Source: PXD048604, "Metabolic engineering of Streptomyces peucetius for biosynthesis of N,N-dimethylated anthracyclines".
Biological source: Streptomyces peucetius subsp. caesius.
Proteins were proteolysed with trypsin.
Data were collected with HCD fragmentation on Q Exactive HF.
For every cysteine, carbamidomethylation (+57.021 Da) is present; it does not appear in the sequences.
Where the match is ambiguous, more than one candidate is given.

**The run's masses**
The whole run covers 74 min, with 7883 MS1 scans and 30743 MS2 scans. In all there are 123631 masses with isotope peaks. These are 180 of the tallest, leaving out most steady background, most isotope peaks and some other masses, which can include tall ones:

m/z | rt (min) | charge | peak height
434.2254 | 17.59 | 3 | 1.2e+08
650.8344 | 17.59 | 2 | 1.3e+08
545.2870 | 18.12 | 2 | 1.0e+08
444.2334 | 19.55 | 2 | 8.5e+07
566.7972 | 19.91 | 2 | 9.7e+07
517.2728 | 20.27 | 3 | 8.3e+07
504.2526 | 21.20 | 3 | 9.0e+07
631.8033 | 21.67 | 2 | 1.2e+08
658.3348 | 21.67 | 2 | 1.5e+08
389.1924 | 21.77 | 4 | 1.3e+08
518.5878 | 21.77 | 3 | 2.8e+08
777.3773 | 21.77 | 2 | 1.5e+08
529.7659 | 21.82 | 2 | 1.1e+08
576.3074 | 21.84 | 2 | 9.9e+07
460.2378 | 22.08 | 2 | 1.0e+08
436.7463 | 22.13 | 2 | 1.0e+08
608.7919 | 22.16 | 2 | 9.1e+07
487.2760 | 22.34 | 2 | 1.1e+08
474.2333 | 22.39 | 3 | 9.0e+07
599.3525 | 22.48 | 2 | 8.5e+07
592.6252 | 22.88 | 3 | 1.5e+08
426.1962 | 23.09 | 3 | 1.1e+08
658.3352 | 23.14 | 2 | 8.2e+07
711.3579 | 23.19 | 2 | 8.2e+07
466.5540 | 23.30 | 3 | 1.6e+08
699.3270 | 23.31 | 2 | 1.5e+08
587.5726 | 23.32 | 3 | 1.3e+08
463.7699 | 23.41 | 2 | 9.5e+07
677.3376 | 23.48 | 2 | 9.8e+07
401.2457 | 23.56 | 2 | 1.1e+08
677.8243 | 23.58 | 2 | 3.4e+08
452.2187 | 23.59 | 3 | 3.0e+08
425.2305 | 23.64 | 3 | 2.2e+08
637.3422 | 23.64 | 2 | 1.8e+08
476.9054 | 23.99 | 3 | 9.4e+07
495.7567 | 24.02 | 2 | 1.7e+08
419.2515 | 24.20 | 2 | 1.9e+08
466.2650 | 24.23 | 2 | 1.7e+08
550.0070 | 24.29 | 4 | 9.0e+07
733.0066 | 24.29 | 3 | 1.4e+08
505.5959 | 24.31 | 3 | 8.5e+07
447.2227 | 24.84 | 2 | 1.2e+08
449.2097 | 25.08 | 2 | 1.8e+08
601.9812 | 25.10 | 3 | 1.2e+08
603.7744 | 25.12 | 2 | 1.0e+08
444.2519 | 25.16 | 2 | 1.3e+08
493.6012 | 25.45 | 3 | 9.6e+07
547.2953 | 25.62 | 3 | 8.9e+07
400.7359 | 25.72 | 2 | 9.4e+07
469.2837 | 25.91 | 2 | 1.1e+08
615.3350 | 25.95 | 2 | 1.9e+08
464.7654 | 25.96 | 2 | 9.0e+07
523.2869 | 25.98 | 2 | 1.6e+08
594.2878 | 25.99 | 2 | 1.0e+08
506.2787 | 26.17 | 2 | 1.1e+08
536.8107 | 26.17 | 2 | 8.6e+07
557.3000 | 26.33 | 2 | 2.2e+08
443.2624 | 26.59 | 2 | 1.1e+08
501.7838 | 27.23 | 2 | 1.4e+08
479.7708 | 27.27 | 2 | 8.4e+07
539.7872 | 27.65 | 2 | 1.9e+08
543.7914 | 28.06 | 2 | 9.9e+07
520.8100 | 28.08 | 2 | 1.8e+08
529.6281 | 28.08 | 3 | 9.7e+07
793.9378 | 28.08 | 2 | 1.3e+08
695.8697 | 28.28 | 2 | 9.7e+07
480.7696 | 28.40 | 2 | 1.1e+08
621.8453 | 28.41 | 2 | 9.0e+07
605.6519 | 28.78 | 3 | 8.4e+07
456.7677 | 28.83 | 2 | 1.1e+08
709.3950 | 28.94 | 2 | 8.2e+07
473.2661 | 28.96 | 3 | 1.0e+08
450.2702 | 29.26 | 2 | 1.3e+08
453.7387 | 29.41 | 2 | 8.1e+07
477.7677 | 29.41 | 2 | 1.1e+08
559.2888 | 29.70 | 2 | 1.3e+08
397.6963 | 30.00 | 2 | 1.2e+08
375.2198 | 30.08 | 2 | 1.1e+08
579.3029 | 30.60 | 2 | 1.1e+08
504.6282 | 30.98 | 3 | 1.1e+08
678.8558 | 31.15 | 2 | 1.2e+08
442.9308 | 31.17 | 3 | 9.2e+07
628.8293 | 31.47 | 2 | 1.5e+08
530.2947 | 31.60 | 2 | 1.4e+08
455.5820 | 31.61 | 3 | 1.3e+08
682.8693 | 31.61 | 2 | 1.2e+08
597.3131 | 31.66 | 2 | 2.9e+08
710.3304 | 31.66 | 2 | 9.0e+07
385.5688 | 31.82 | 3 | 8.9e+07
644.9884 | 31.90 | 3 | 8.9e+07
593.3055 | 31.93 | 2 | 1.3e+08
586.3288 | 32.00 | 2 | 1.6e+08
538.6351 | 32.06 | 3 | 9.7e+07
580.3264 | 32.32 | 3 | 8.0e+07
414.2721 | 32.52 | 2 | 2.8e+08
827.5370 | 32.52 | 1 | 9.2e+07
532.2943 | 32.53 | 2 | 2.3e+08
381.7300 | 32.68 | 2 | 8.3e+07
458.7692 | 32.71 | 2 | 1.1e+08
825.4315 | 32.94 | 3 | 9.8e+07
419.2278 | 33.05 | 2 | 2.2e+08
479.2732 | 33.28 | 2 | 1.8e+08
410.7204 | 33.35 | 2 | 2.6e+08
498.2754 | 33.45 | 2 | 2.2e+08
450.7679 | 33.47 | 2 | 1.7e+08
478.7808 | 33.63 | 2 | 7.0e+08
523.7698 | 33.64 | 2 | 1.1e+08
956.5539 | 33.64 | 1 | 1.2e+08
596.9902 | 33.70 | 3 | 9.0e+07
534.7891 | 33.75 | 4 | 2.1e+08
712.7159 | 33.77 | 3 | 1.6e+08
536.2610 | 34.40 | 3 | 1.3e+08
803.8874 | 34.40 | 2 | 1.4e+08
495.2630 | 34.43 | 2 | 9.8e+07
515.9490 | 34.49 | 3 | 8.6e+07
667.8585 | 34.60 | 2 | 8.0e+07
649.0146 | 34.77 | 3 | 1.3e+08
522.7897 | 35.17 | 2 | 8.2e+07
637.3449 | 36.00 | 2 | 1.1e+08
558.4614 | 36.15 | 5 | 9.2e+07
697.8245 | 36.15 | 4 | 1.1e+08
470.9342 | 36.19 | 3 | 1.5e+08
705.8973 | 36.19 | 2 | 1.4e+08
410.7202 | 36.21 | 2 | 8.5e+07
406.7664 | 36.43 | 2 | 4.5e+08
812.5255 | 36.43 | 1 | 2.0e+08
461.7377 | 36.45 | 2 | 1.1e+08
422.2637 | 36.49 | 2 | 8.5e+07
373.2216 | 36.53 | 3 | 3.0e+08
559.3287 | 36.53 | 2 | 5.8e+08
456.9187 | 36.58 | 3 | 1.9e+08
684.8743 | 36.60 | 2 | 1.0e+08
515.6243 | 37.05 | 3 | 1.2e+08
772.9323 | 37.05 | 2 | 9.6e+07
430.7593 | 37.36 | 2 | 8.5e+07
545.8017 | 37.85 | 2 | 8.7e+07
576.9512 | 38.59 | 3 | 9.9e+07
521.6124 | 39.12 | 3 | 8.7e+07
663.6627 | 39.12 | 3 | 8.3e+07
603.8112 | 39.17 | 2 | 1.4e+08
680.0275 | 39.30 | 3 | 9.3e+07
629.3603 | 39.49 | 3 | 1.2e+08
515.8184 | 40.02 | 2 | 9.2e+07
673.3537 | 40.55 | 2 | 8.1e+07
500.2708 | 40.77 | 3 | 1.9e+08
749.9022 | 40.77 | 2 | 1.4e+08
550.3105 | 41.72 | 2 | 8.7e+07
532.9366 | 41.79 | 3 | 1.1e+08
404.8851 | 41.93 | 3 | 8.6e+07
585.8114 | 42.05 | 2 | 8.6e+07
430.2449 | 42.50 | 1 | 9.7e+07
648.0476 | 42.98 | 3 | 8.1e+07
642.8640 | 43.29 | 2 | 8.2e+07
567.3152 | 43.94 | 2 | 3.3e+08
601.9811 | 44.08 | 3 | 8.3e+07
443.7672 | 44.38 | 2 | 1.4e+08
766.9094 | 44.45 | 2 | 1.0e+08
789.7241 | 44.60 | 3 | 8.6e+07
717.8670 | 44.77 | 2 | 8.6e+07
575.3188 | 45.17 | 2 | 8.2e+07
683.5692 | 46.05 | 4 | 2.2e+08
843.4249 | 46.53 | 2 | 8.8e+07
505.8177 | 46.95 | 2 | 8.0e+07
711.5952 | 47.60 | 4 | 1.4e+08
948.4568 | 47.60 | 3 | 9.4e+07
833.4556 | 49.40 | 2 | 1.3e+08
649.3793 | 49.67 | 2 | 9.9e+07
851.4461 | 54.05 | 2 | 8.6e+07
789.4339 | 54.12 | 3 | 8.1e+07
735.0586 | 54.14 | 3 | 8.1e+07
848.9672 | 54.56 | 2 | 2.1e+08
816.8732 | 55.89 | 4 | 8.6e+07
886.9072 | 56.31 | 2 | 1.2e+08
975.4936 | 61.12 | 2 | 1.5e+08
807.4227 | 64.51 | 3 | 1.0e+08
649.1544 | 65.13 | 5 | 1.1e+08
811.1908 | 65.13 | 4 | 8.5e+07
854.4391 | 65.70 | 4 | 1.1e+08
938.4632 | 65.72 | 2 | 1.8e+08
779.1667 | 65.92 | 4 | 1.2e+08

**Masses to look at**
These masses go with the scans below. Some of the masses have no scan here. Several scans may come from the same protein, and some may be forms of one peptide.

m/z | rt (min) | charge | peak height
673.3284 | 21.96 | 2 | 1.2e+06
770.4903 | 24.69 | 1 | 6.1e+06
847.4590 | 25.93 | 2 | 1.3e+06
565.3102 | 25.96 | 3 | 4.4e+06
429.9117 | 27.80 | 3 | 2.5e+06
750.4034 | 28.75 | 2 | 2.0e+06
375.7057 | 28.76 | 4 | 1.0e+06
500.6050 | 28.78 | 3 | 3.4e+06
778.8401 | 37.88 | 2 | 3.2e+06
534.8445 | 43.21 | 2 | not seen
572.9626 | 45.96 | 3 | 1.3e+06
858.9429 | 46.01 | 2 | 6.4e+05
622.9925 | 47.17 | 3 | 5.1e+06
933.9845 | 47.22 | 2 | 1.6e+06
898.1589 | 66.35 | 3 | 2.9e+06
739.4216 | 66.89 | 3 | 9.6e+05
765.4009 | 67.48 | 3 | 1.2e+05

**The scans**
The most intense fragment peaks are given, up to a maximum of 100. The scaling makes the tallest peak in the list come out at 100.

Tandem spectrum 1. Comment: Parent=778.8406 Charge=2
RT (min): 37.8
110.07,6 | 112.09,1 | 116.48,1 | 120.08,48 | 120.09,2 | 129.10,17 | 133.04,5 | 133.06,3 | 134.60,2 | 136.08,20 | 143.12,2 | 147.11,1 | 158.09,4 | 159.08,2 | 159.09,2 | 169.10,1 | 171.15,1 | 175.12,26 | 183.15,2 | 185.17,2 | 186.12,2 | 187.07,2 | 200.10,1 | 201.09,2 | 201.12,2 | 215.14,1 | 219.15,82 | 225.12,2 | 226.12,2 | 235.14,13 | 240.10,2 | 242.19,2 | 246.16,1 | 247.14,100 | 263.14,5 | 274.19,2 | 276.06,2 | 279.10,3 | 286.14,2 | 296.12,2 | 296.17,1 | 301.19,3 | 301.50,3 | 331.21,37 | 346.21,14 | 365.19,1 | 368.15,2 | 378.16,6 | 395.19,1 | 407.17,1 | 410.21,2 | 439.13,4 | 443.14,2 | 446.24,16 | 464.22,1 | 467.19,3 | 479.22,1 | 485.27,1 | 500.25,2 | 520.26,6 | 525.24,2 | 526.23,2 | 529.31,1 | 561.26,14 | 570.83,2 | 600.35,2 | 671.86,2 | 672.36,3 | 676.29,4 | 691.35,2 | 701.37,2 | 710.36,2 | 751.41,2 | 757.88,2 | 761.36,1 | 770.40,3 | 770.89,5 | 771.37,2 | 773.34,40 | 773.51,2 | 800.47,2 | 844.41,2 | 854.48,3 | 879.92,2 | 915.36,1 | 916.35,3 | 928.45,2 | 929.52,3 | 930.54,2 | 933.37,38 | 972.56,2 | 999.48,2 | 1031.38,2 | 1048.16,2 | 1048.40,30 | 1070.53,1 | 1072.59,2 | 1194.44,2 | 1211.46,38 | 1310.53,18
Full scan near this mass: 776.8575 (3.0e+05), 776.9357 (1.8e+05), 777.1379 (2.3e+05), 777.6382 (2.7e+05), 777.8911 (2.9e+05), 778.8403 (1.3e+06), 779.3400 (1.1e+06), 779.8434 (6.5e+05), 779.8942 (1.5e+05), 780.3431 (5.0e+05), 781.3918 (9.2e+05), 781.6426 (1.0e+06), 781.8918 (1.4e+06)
Identified fragments: {"y1": 175.12, "y2": 274.19, "y3": 331.21, "y4": 446.24, "y5": 561.26, "y6": 676.29, "y7": 773.34, "y8": 933.37, "y8^2": 467.19, "y9": 1048.40, "y10": 1211.46, "y11": 1310.53, "b2": 247.14, "b3": 346.21, "y1-NH3": 158.09, "y8-H2O": 915.36, "y8-NH3": 916.35, "y9-NH3": 1031.38, "y10-NH3": 1194.44, "a2": 219.15, "int VY-CO": 235.14, "int VY": 263.14, "int DC": 276.06, "int YD": 279.10, "int VYD": 378.16, "int FVY": 410.21, "int YDC": 439.13, "int PDDD": 443.14, "imm(R-NH3)": 112.09, "imm(F)": 120.08, "imm(C(cam))": 133.04, "imm(Y)": 136.08}
Plausible peptides:
#1 VFVYDCPDDDGVR	secure

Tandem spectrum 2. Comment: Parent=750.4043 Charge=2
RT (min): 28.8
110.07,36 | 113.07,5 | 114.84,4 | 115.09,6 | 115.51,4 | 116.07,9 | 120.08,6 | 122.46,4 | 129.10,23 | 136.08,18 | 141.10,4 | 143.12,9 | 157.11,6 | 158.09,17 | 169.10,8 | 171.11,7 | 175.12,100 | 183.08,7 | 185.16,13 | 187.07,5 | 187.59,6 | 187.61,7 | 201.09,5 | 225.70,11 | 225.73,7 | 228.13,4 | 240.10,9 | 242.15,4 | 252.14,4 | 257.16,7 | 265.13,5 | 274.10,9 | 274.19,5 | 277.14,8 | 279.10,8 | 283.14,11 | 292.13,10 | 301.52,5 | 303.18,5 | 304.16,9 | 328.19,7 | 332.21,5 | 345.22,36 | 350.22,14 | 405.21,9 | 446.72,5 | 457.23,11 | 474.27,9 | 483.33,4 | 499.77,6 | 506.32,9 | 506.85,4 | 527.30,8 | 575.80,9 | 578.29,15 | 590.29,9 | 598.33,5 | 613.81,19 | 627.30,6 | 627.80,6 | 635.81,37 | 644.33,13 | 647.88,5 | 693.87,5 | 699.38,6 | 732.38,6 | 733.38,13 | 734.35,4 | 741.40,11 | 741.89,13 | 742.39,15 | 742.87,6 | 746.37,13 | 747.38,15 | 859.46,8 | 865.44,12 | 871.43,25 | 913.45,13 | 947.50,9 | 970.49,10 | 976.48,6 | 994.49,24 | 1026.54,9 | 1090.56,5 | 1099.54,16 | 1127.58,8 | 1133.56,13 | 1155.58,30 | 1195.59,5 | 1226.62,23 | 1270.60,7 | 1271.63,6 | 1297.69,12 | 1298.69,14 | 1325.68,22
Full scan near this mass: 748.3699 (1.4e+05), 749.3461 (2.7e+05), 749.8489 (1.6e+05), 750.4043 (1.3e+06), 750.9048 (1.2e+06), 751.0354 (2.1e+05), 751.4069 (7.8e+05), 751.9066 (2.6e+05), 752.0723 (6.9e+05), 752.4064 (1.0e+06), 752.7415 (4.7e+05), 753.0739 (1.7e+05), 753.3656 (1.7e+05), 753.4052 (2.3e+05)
Identified fragments: {"y1": 175.12, "y2": 274.19, "y3": 345.22, "y4": 474.27, "y7": 865.44, "y8": 994.49, "y9^2": 575.80, "y10^2": 644.33, "y11^2": 693.87, "b3": 350.22, "b4": 506.32, "b7": 913.45, "b7^2": 457.23, "b8": 1026.54, "b9": 1155.58, "b9^2": 578.29, "b10": 1226.62, "b10^2": 613.81, "b11": 1325.68, "y1-H2O": 157.11, "y1-NH3": 158.09, "y2-NH3": 257.16, "y3-NH3": 328.19, "y8-H2O": 976.48, "y9-NH3": 1133.56, "y10-NH3^2": 635.81, "b3-H2O": 332.21, "b6-H2O": 732.38, "a2": 185.16, "a9": 1127.58, "a11": 1297.69, "p-H2O^2": 741.40, "p-NH3^2": 741.89, "int AV-CO": 143.12, "int AV": 171.11, "int EA-H2O": 183.08, "int EA": 201.09, "int DY": 279.10, "imm(H)": 110.07, "imm(Y)": 136.08, "p-NH3^2 M+1": 742.39, "a11 M+1": 1298.69}
Plausible peptides:
#1 LVHREDYIEAVR	probable
#2 LVHREDYLEAVR	outside chance
The I/L forms fit the peaks equally well.

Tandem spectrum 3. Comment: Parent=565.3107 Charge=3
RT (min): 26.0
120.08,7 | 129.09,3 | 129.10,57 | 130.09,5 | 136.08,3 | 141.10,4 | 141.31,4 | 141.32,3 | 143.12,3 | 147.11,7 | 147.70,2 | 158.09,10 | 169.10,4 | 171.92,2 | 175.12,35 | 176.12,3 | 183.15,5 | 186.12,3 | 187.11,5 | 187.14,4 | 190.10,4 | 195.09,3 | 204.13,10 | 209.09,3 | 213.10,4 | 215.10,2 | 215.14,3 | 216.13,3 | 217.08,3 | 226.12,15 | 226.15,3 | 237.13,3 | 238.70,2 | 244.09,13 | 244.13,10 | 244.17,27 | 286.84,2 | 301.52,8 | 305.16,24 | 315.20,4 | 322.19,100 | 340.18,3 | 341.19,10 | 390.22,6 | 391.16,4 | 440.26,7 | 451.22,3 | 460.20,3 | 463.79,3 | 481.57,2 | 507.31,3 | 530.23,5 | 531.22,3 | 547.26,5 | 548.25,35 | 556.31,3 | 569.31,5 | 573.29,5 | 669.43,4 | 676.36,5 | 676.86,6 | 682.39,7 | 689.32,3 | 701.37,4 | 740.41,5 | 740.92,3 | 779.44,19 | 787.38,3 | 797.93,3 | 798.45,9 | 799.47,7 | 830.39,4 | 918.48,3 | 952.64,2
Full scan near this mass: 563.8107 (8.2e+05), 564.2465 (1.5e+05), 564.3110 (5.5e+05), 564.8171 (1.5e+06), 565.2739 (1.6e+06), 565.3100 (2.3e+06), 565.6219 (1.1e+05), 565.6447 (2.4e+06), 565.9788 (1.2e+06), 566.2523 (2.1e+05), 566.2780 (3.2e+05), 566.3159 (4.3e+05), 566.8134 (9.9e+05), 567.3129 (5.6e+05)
Identified fragments: {"y1": 147.11, "y2": 204.13, "y3": 341.19, "y4": 440.26, "y5": 569.31, "y6": 682.39, "y7": 779.44, "y7^2": 390.22, "y12^2": 676.36, "y13^2": 740.41, "y14^2": 797.93, "b2": 215.10, "b7": 787.38, "y1-H2O": 129.10, "y1-NH3": 130.09, "y2-H2O": 186.12, "a2": 187.11, "a3": 315.20, "y12^2 M+1": 676.86}
Plausible peptides:
#1 VDKSELDKPLEVHGK	secure

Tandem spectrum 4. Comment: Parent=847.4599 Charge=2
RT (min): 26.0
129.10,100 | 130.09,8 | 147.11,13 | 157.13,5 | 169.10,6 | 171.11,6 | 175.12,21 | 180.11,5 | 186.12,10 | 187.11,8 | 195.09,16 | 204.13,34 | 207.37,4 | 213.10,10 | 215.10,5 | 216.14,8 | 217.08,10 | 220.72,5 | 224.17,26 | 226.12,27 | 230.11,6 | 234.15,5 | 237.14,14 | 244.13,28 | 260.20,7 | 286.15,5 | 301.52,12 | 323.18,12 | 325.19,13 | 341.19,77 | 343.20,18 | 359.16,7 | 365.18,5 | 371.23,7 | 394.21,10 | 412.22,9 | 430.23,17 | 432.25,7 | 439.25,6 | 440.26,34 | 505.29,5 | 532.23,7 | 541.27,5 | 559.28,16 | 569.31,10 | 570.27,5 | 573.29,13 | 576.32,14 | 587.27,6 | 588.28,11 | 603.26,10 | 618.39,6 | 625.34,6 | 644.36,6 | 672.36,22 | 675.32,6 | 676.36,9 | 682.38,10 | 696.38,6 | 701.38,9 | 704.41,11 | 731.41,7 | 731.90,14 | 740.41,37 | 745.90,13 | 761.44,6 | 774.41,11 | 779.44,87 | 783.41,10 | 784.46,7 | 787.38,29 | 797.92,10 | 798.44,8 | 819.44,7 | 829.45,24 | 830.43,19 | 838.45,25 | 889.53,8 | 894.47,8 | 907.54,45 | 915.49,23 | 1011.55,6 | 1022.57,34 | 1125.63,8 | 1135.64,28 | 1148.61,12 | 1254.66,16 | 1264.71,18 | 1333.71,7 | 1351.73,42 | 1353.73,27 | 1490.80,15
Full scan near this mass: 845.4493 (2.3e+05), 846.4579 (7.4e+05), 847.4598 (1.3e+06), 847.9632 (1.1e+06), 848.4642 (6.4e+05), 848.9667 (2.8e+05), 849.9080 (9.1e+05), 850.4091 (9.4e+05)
The same neutral mass as scan 3, at another charge and at about the same time. Recurring here: that scan's y3, y4, y5, y6, y7, y12^2, y13^2 and y14^2.
Identified fragments: {"y1": 147.11, "y2": 204.13, "y3": 341.19, "y4": 440.26, "y5": 569.31, "y6": 682.38, "y7": 779.44, "y8": 907.54, "y9": 1022.57, "y10": 1135.64, "y11": 1264.71, "y12": 1351.73, "y12^2": 676.36, "y13^2": 740.41, "y14^2": 797.92, "b2": 215.10, "b3": 343.20, "b4": 430.23, "b5": 559.28, "b6": 672.36, "b7": 787.38, "b8": 915.49, "b10": 1125.63, "b11": 1254.66, "b12": 1353.73, "b13": 1490.80, "b13^2": 745.90, "b14^2": 774.41, "y1-H2O": 129.10, "y1-NH3": 130.09, "y2-H2O": 186.12, "y3-H2O": 323.18, "y7-H2O": 761.44, "y8-H2O": 889.53, "y12-H2O": 1333.71, "y13-H2O^2": 731.41, "y13-NH3^2": 731.90, "b3-H2O": 325.19, "b4-H2O": 412.22, "b5-H2O": 541.27, "a2": 187.11, "a6": 644.36, "p-H2O^2": 838.45, "int HG": 195.09, "int KS": 216.14, "int SE": 217.08, "int VH": 237.14, "int DK": 244.13, "int PLEV": 439.25, "int PLEVH": 576.32}
Plausible peptides:
#1 VDKSELDKPLEVHGK	secure

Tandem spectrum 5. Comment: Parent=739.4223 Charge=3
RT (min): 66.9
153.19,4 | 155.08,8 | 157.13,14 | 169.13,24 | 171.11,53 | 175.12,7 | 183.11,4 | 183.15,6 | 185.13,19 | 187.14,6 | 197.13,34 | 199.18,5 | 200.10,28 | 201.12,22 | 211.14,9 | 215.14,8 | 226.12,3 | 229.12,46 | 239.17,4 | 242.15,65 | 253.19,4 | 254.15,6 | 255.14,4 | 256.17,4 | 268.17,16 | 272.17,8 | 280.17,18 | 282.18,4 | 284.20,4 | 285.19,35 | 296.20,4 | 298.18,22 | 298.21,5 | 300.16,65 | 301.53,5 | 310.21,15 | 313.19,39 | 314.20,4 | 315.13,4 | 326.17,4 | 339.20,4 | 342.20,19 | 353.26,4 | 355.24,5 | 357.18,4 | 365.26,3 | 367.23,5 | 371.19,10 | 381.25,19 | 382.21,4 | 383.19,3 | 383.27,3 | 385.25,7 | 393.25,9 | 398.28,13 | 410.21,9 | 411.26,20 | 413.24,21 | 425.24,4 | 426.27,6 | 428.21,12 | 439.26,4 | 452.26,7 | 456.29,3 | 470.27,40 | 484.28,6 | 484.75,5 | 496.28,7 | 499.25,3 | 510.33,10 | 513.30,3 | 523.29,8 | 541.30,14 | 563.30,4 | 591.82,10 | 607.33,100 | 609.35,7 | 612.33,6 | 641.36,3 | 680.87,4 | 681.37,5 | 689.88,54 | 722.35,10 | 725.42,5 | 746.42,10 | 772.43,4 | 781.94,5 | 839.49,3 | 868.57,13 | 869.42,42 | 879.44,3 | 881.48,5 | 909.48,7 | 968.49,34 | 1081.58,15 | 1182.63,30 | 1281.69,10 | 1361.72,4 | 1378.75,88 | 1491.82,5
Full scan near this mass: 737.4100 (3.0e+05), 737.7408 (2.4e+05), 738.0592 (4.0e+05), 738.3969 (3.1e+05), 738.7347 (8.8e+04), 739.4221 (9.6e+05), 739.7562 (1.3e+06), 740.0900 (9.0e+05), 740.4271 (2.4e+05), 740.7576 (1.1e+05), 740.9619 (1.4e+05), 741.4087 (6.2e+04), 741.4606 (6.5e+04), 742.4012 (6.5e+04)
Identified fragments: {"y1": 175.12, "y2": 272.17, "y4": 470.27, "y5": 607.33, "y6": 722.35, "y7": 869.42, "y8": 968.49, "y8^2": 484.75, "y9": 1081.58, "y10": 1182.63, "y10^2": 591.82, "y11": 1281.69, "y12": 1378.75, "y12^2": 689.88, "y13": 1491.82, "y13^2": 746.42, "y14^2": 781.94, "b2": 171.11, "b3": 242.15, "b4": 313.19, "b5": 426.27, "b6": 541.30, "b8": 725.42, "y4-H2O": 452.26, "y12-NH3": 1361.72, "y12-H2O^2": 680.87, "b6-H2O": 523.29, "a4": 285.19, "a5": 398.28, "a6": 513.30, "int AL-CO": 157.13, "int PV-CO": 169.13, "int VT-H2O": 183.11, "int LP-CO": 183.15, "int AL": 185.13, "int TL-CO": 187.14, "int PV": 197.13, "int GAA": 200.10, "int VT": 201.12, "int LP": 211.14, "int TL": 215.14, "int LD": 229.12, "int AAL": 256.17, "int PVT-H2O": 280.17, "int ALP": 282.18, "int PVT": 298.18, "int LAL": 298.21, "int ALD": 300.16, "int LPV": 310.21, "int LDL": 342.20, "int AALD": 371.19, "int ALPV": 381.25, "int LPVT": 411.26, "int ALDL": 413.24, "int PVTLV": 510.33, "y12-H2O^2 M+1": 681.37}
Plausible peptides:
#1 LGAALDLALPVTLVFDHPTPR	secure

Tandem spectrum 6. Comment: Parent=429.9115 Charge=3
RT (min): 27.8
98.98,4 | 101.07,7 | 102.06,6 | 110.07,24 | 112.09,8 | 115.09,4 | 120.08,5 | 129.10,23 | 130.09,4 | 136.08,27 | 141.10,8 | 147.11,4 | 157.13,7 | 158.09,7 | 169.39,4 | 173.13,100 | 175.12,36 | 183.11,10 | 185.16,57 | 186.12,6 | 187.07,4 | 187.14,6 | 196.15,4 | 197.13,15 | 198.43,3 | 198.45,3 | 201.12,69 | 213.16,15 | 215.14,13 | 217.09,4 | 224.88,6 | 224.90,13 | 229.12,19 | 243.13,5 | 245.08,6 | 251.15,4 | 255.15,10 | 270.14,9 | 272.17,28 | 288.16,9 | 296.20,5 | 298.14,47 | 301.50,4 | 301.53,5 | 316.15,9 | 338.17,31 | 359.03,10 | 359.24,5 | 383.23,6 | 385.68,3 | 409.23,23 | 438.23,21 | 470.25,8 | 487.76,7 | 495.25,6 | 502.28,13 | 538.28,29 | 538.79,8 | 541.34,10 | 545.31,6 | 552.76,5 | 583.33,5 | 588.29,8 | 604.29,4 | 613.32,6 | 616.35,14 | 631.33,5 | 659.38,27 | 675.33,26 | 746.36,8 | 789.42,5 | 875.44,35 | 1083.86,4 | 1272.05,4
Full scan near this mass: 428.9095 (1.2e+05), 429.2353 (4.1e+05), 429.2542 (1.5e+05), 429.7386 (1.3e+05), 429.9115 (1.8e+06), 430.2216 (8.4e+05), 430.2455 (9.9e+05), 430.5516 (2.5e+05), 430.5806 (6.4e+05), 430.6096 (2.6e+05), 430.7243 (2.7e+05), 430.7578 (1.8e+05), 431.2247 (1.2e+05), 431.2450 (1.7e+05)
Identified fragments: {"y1": 175.12, "y2": 272.17, "y3": 409.23, "y4": 538.28, "y5": 675.33, "y5^2": 338.17, "y7": 875.44, "y7^2": 438.23, "y8^2": 487.76, "b2": 213.16, "y1-NH3": 158.09, "y2-NH3": 255.15, "b3-H2O": 296.20, "a2": 185.16, "int TVS-H2O": 270.14, "int TVS": 288.16, "imm(E)": 102.06, "imm(H)": 110.07, "imm(R-NH3)": 112.09}
Plausible peptides:
#1 VLTVSLHEHPR	secure
Probable co-eluting peptide: ELAGELAR (2+), giving b2 243.13, y3 359.24, y5 545.31, b6 613.32, y6 616.35

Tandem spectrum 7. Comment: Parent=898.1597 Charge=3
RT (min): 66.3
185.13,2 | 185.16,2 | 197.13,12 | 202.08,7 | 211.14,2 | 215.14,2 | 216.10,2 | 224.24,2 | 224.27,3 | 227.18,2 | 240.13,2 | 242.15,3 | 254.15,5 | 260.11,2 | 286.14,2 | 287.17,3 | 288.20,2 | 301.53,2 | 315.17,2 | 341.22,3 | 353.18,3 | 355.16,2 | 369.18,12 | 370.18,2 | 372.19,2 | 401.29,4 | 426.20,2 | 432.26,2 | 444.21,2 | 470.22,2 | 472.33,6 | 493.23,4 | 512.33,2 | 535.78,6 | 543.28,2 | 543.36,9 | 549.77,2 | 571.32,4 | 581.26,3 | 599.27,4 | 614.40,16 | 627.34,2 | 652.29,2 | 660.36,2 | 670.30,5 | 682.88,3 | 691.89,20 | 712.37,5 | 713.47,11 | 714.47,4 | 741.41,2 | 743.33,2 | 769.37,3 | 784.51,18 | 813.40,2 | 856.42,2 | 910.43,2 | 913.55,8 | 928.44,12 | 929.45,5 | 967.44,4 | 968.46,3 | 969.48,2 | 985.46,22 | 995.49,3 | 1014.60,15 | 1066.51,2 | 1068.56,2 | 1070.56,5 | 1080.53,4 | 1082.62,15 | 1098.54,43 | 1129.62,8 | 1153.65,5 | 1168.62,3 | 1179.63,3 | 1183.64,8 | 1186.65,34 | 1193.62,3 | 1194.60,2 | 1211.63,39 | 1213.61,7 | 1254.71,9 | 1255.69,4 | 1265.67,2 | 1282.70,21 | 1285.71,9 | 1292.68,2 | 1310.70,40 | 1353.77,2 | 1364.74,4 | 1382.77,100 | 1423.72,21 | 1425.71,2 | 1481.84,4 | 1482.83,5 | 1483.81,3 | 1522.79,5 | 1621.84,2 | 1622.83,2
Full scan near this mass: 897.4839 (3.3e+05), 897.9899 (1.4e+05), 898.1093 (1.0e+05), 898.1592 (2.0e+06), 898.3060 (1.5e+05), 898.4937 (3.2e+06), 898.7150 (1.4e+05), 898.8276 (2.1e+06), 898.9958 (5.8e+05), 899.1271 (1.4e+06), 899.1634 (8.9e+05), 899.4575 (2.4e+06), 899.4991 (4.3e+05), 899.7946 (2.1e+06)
Identified fragments: {"y2": 288.20, "y3": 401.29, "y4": 472.33, "y5": 543.36, "y6": 614.40, "y7": 713.47, "y8": 784.51, "y9": 913.55, "y10": 1014.60, "y11": 1129.62, "y12": 1186.65, "y13": 1285.71, "y14": 1382.77, "y14^2": 691.89, "y15": 1481.84, "y15^2": 741.41, "b7": 813.40, "b8": 928.44, "b9": 985.46, "b9^2": 493.23, "b10": 1098.54, "b10^2": 549.77, "b11": 1211.63, "b12": 1310.70, "y12-H2O": 1168.62, "y14-H2O": 1364.74, "y14-H2O^2": 682.88, "b8-H2O": 910.43, "b10-H2O": 1080.53, "b11-H2O": 1193.62, "b11-NH3": 1194.60, "b12-H2O": 1292.68, "a2": 215.14, "a10": 1070.56, "a11": 1183.64, "a12": 1282.70, "int AL": 185.13, "int VP": 197.13, "int II": 227.18, "int AVA": 242.15, "int PVG": 254.15, "int DGL": 286.14, "int PVGD": 369.18, "int PVGDT": 470.22, "int PVGDTE": 599.27, "y15 M+1": 1482.83}
Plausible peptides:
#1 EIIRDGEDGLLVPVGDTEAVAAALLR	secure

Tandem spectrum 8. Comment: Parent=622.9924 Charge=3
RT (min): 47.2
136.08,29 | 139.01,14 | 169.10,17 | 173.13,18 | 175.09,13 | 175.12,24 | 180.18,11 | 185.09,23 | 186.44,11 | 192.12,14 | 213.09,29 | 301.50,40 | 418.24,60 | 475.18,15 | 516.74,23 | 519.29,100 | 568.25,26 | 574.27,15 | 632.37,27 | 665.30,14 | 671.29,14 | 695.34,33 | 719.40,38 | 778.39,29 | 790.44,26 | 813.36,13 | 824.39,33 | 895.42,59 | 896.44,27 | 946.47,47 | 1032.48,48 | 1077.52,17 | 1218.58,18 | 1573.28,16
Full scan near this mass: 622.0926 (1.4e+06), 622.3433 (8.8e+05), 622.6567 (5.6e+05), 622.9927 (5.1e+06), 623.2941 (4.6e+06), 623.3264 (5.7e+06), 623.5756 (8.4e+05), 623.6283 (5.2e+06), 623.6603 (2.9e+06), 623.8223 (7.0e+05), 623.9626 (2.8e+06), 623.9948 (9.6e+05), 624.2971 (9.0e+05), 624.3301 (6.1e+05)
Identified fragments: {"y1": 175.12, "y4": 418.24, "y5": 519.29, "y6": 632.37, "y7": 719.40, "y8": 790.44, "b5": 568.25, "b6": 665.30, "b7": 778.39, "b9": 946.47, "b10": 1077.52, "a2": 175.09, "int PA": 169.10}
Plausible peptides:
#1 AMVEHPIPAMASITGSVR	secure
Probable co-eluting peptide: FPDFDTIHAEYTGQRA (3+), giving y6 695.34, y7 824.39, y8 895.42, y9 1032.48

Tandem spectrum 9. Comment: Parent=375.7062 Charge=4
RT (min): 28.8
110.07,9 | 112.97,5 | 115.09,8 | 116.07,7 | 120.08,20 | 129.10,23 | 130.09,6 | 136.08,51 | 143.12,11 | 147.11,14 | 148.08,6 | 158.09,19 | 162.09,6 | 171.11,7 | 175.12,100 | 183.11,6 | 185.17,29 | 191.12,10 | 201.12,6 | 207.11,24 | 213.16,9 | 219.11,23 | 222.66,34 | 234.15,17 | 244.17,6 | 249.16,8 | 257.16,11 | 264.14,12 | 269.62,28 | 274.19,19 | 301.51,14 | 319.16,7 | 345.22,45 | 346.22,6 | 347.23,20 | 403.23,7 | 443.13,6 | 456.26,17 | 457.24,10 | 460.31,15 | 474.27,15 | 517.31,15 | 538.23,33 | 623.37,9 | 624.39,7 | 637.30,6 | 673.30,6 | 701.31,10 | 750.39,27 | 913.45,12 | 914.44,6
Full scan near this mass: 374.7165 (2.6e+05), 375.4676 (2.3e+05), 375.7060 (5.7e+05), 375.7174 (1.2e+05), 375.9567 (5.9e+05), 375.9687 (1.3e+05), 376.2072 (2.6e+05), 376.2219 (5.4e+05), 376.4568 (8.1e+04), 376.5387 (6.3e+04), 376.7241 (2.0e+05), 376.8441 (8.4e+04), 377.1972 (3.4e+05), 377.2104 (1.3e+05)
Same neutral mass as scan 2, in a different charge state and at about the same time. Shared peaks include scan 2's b7, y1, y2, y3 and y4.
Identified fragments: {"y1": 175.12, "y2": 274.19, "y3": 345.22, "y4": 474.27, "b2": 213.16, "b6": 750.39, "b7": 913.45, "y1-NH3": 158.09, "y2-NH3": 257.16, "y4-H2O": 456.26, "y4-NH3": 457.24, "a2": 185.17, "int AV-CO": 143.12, "int AV": 171.11, "int HRED": 538.23, "imm(H)": 110.07, "imm(Y)": 136.08}
Plausible peptides:
#1 LVHREDYIEAVR	probable
#2 LVHREDYLEAVR	outside chance
The I/L forms fit the peaks equally well.

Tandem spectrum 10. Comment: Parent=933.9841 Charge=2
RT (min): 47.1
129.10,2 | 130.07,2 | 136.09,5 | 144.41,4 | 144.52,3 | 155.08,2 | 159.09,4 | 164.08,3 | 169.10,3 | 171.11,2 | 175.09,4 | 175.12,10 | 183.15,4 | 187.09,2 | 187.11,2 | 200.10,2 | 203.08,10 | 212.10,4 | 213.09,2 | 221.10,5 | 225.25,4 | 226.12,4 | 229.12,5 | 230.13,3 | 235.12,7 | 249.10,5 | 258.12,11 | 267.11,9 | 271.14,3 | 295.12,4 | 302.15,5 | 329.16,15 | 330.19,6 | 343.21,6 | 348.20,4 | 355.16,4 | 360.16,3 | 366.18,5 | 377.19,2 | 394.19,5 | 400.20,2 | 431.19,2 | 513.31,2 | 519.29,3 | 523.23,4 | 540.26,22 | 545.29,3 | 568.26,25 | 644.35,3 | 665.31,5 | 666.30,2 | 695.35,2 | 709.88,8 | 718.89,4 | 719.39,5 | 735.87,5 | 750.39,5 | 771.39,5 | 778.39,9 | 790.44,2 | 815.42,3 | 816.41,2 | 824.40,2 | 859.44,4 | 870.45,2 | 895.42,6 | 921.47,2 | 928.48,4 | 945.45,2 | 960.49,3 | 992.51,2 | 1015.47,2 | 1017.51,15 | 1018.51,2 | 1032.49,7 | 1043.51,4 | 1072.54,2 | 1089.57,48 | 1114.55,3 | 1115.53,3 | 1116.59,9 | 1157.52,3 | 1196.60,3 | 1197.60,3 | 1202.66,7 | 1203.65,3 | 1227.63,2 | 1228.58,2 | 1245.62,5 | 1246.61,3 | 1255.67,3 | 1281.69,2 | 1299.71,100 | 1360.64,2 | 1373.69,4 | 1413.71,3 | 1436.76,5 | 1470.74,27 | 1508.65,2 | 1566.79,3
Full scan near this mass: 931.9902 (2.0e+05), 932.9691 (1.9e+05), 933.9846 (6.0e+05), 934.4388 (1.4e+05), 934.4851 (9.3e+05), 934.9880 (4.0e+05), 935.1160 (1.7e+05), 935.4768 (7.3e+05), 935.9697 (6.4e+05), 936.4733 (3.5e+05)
Same neutral mass as scan 8, in a different charge state and at about the same time. The peaks in common include that scan's b5, b6, b7, y1, y5 and y8.
Identified fragments: {"y1": 175.12, "y5": 519.29, "y8": 790.44, "y10": 992.51, "y11": 1089.57, "y11^2": 545.29, "y12": 1202.66, "y13": 1299.71, "y14": 1436.76, "y14^2": 718.89, "b2": 203.08, "b3": 302.15, "b4": 431.19, "b5": 568.26, "b6": 665.31, "b7": 778.39, "y3-H2O": 343.21, "y11-NH3": 1072.54, "y13-H2O": 1281.69, "y14-H2O^2": 709.88, "a2": 175.09, "a5": 540.26, "int PA": 169.10, "int SV": 187.11, "int VE": 229.12, "int HP": 235.12, "int EH-H2O": 249.10, "int EH": 267.11, "int HPI": 348.20, "int VEH": 366.18, "y14^2 M+1": 719.39}
Plausible peptides:
#1 AMVEHPIPAMASITGSVR	secure
Probable co-eluting peptide: FPDFDTIHAEYTGQRA (2+), giving b3 360.16, y6 695.35, y8 895.42, y9 1032.49

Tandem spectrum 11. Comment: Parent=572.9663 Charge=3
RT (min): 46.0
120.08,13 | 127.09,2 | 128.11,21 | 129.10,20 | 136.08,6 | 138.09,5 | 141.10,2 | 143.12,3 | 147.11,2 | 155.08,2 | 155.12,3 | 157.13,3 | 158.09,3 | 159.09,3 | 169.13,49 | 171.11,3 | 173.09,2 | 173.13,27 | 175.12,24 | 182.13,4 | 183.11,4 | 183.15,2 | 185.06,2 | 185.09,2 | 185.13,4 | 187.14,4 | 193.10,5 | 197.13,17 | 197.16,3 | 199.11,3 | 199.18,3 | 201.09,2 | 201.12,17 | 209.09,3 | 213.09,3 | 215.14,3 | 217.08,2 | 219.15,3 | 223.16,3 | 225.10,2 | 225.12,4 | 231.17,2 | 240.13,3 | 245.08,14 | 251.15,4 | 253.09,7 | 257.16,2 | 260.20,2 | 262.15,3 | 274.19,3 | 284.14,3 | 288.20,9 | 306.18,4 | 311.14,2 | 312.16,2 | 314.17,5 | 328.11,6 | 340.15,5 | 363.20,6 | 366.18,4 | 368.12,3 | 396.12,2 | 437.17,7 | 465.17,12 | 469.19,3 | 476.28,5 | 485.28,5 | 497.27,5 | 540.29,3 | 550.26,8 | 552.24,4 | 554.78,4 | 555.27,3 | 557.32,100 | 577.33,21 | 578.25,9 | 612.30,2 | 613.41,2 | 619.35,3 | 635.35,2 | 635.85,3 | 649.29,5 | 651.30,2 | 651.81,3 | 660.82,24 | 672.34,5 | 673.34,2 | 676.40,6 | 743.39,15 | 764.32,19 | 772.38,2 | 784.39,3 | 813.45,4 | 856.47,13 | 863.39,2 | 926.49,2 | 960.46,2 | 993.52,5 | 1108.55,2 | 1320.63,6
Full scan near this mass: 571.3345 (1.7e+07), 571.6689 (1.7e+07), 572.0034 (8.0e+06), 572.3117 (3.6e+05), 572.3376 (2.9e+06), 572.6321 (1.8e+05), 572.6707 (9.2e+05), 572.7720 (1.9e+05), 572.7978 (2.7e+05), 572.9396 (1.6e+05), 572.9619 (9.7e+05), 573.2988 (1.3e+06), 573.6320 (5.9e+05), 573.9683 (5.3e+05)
Identified fragments: {"y1": 175.12, "y2": 274.19, "y4": 557.32, "y5": 672.34, "y6": 743.39, "y7": 856.47, "y8": 993.52, "y8^2": 497.27, "y9": 1108.55, "y9^2": 554.78, "y10^2": 612.30, "y11": 1320.63, "y11^2": 660.82, "b2": 201.12, "y1-NH3": 158.09, "y2-NH3": 257.16, "y4-NH3": 540.29, "y11-H2O^2": 651.81, "b2-H2O": 183.11, "b5-H2O": 476.28, "a2": 173.13, "int VPD": 312.16, "int PDD": 328.11, "int DHL": 366.18, "int DDH": 368.12, "int PDDH": 465.17, "int PDDHLA": 649.29, "imm(W)": 159.09}
Plausible peptides:
#1 VTPVPDDHLADPWVR	probable

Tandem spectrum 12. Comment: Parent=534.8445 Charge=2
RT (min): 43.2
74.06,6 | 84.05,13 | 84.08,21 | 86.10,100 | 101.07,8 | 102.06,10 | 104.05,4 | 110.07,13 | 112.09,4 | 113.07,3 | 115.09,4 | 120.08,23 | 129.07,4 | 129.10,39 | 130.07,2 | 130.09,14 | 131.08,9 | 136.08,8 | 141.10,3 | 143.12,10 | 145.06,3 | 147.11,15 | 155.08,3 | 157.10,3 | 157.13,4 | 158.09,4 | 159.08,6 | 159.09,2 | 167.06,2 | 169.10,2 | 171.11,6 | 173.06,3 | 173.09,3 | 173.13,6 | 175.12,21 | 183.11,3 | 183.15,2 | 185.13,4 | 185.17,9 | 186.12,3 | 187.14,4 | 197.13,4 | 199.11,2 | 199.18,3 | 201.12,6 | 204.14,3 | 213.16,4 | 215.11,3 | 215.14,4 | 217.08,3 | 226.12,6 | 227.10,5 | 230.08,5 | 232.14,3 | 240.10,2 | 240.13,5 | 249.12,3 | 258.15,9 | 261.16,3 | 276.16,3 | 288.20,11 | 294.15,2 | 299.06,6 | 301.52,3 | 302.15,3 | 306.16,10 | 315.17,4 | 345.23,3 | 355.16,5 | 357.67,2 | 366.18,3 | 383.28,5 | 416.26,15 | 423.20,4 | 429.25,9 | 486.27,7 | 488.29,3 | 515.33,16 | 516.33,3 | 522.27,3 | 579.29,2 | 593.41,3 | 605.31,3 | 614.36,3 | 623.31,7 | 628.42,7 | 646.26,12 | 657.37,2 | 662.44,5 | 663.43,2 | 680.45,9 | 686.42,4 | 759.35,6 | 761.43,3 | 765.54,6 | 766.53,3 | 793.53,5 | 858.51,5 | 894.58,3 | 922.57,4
Identified fragments: {"y1": 147.11, "y2": 276.16, "y6": 686.42, "b3": 383.28, "b5": 593.41, "b6": 680.45, "b7": 793.53, "b8": 922.57, "y1-H2O": 129.10, "y1-NH3": 130.09, "y2-H2O": 258.15, "y8-H2O": 894.58, "b5-H2O^2": 288.20, "b6-H2O": 662.44, "b6-NH3": 663.43, "a7": 765.54, "imm(E-H2O)": 84.05, "imm(K-NH3)": 84.08, "imm(L/I)": 86.10, "imm(E)": 102.06, "imm(R-NH3)": 112.09}
Plausible peptides:
#1 RLLPLSLEK	secure

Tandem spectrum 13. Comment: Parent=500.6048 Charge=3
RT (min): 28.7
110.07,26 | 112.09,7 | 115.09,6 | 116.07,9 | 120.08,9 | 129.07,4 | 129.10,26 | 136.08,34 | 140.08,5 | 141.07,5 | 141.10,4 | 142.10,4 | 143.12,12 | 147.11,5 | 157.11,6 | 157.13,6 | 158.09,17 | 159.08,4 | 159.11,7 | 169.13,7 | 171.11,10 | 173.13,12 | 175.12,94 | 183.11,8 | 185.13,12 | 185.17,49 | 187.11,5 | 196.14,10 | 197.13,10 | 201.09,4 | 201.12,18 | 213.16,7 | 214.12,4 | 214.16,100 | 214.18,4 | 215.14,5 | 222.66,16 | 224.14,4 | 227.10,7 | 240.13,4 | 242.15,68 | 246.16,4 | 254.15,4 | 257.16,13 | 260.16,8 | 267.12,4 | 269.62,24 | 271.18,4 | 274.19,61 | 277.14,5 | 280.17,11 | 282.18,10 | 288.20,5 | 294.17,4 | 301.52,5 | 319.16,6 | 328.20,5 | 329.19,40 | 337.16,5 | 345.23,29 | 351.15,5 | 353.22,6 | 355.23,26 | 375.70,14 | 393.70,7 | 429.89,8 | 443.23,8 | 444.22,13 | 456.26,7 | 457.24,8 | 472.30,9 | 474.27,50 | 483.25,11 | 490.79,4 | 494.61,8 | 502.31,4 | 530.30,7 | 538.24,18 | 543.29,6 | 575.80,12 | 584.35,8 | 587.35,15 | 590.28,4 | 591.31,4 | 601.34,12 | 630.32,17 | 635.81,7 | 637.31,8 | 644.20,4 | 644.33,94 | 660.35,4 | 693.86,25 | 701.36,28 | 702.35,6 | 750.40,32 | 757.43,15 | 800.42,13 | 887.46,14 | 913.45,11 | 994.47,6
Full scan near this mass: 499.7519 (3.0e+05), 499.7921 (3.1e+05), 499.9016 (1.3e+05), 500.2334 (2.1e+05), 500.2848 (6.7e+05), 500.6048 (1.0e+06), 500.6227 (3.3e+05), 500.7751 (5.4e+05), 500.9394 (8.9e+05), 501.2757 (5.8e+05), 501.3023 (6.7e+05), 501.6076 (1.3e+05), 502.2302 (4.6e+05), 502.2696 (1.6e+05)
The same neutral mass as scan 2, in a different charge state and at about the same time. Recurring here: that scan's b7, y1, y2, y3, y4, y9^2, y10^2 and y11^2.
Identified fragments: {"y1": 175.12, "y2": 274.19, "y3": 345.23, "y4": 474.27, "y5": 587.35, "y9^2": 575.80, "y10^2": 644.33, "y10^3": 429.89, "y11^2": 693.86, "b2": 213.16, "b6^2": 375.70, "b7": 913.45, "y1-H2O": 157.11, "y1-NH3": 158.09, "y2-NH3": 257.16, "y3-NH3": 328.20, "y4-H2O": 456.26, "y10-NH3^2": 635.81, "a2": 185.17, "p^2": 750.40, "int AV-CO": 143.12, "int AV": 171.11, "int EA": 201.09, "int HR": 294.17, "int HRED": 538.24, "imm(H)": 110.07, "imm(R-NH3)": 112.09, "imm(Y)": 136.08}
Plausible peptides:
#1 LVHREDYIEAVR	probable
#2 LVHREDYLEAVR	outside chance
The I/L forms fit the peaks equally well.

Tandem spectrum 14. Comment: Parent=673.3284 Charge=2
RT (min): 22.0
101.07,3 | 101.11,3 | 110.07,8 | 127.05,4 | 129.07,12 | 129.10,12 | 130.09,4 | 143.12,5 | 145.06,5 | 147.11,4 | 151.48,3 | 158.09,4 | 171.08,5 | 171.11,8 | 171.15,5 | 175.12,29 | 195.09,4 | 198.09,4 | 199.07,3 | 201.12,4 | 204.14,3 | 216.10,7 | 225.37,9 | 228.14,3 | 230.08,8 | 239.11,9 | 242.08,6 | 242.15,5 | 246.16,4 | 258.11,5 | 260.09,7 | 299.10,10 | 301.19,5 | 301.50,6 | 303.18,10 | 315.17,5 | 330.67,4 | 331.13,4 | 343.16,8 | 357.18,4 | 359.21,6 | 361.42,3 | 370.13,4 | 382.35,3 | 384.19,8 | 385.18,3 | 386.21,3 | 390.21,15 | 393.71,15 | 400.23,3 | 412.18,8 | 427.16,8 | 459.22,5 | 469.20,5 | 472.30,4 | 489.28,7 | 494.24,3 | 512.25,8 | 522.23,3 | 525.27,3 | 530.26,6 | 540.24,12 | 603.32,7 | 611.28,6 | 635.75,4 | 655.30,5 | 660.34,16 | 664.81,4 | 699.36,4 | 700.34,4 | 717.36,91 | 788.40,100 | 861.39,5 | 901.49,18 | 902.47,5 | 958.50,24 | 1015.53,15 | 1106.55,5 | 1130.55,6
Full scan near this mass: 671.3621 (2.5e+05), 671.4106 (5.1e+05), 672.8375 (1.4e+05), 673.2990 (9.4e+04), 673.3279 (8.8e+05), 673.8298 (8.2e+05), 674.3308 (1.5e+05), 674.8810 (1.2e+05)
Identified fragments: {"y1": 175.12, "y2": 246.16, "y3": 303.18, "y4": 390.21, "y5": 489.28, "y10": 902.47, "y13": 1130.55, "b2": 129.07, "b3": 216.10, "y1-NH3": 158.09, "y8-H2O": 700.34, "b3-H2O": 198.09, "b5-NH3": 370.13, "b6-NH3": 427.16, "b7-NH3": 540.24, "b8-NH3": 611.28, "a2": 101.07, "p-NH3^2": 664.81, "int GGL": 228.14, "int GGD": 230.08, "int GLA": 242.15, "int VSGA": 315.17}
Plausible peptides:
#1 AGSNGGLAGGDVSGAR	probable

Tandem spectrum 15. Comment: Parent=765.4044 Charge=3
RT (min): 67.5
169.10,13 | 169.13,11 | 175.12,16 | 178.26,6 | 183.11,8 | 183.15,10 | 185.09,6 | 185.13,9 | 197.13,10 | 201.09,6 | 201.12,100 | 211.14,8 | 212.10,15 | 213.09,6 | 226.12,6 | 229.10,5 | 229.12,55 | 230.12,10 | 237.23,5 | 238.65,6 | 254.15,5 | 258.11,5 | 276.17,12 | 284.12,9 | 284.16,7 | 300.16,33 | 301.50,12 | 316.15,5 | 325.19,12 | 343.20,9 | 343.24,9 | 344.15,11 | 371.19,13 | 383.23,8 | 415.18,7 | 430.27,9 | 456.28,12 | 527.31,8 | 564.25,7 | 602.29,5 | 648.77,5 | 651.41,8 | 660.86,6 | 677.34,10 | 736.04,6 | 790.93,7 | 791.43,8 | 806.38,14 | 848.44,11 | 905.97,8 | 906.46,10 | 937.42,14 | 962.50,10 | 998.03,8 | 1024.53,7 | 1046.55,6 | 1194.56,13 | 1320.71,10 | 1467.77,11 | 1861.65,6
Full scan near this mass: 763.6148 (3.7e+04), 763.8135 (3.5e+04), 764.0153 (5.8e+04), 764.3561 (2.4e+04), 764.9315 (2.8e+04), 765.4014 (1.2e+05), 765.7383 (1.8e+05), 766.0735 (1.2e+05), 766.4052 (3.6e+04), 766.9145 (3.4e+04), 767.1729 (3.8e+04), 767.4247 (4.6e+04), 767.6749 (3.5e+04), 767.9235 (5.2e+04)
Identified fragments: {"y3": 343.24, "y4": 430.27, "y11": 1320.71, "y11^2": 660.86, "y12": 1467.77, "y13^2": 790.93, "y14^2": 848.44, "y15^2": 905.97, "y16^2": 962.50, "y17^2": 998.03, "b2": 229.12, "b3": 300.16, "b4": 371.19, "y18-H2O^2": 1024.53, "a2": 201.12, "a4": 343.20, "int PV-CO": 169.13, "int SP": 185.09, "int LA": 185.13, "int PV": 197.13, "int SPV": 284.16, "int LDD": 344.15, "int ALDD": 415.18, "y13^2 M+1": 791.43}
Plausible peptides:
#1 DLAALDDLFTEDIRLYSPVK	secure

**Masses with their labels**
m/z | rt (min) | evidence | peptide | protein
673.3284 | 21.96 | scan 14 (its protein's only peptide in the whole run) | AGSNGGLAGGDVSGAR | LCP family protein (A0ABY6IDR6) (rests on one peptide)
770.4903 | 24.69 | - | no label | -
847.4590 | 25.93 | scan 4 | VDKSELDKPLEVHGK | -
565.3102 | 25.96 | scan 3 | VDKSELDKPLEVHGK | -
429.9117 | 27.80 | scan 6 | VLTVSLHEHPR | Acetoin utilization protein AcuC (A0ABY6IL35)
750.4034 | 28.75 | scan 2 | LVHREDYIEAVR | Acetoin utilization protein AcuC (A0ABY6IL35)
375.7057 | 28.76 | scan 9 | LVHREDYIEAVR | Acetoin utilization protein AcuC (A0ABY6IL35)
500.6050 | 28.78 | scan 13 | LVHREDYIEAVR | Acetoin utilization protein AcuC (A0ABY6IL35)
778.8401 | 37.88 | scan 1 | VFVYDCPDDDGVR | -
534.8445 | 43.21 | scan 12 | RLLPLSLEK | -
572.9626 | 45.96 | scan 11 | VTPVPDDHLADPWVR | -
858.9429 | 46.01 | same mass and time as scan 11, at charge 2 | VTPVPDDHLADPWVR | -
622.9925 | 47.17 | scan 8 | AMVEHPIPAMASITGSVR | -
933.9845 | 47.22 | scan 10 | AMVEHPIPAMASITGSVR | -
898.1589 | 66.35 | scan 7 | EIIRDGEDGLLVPVGDTEAVAAALLR | -
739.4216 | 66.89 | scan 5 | LGAALDLALPVTLVFDHPTPR | -
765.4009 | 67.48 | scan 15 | DLAALDDLFTEDIRLYSPVK | -

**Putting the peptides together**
- Scans 2, 6, 9 and 13: 2 peptides of Acetoin utilization protein AcuC (OGH68_20735, A0ABY6IL35). These scans cover residues 53-64 and 178-188 of its 384 residues.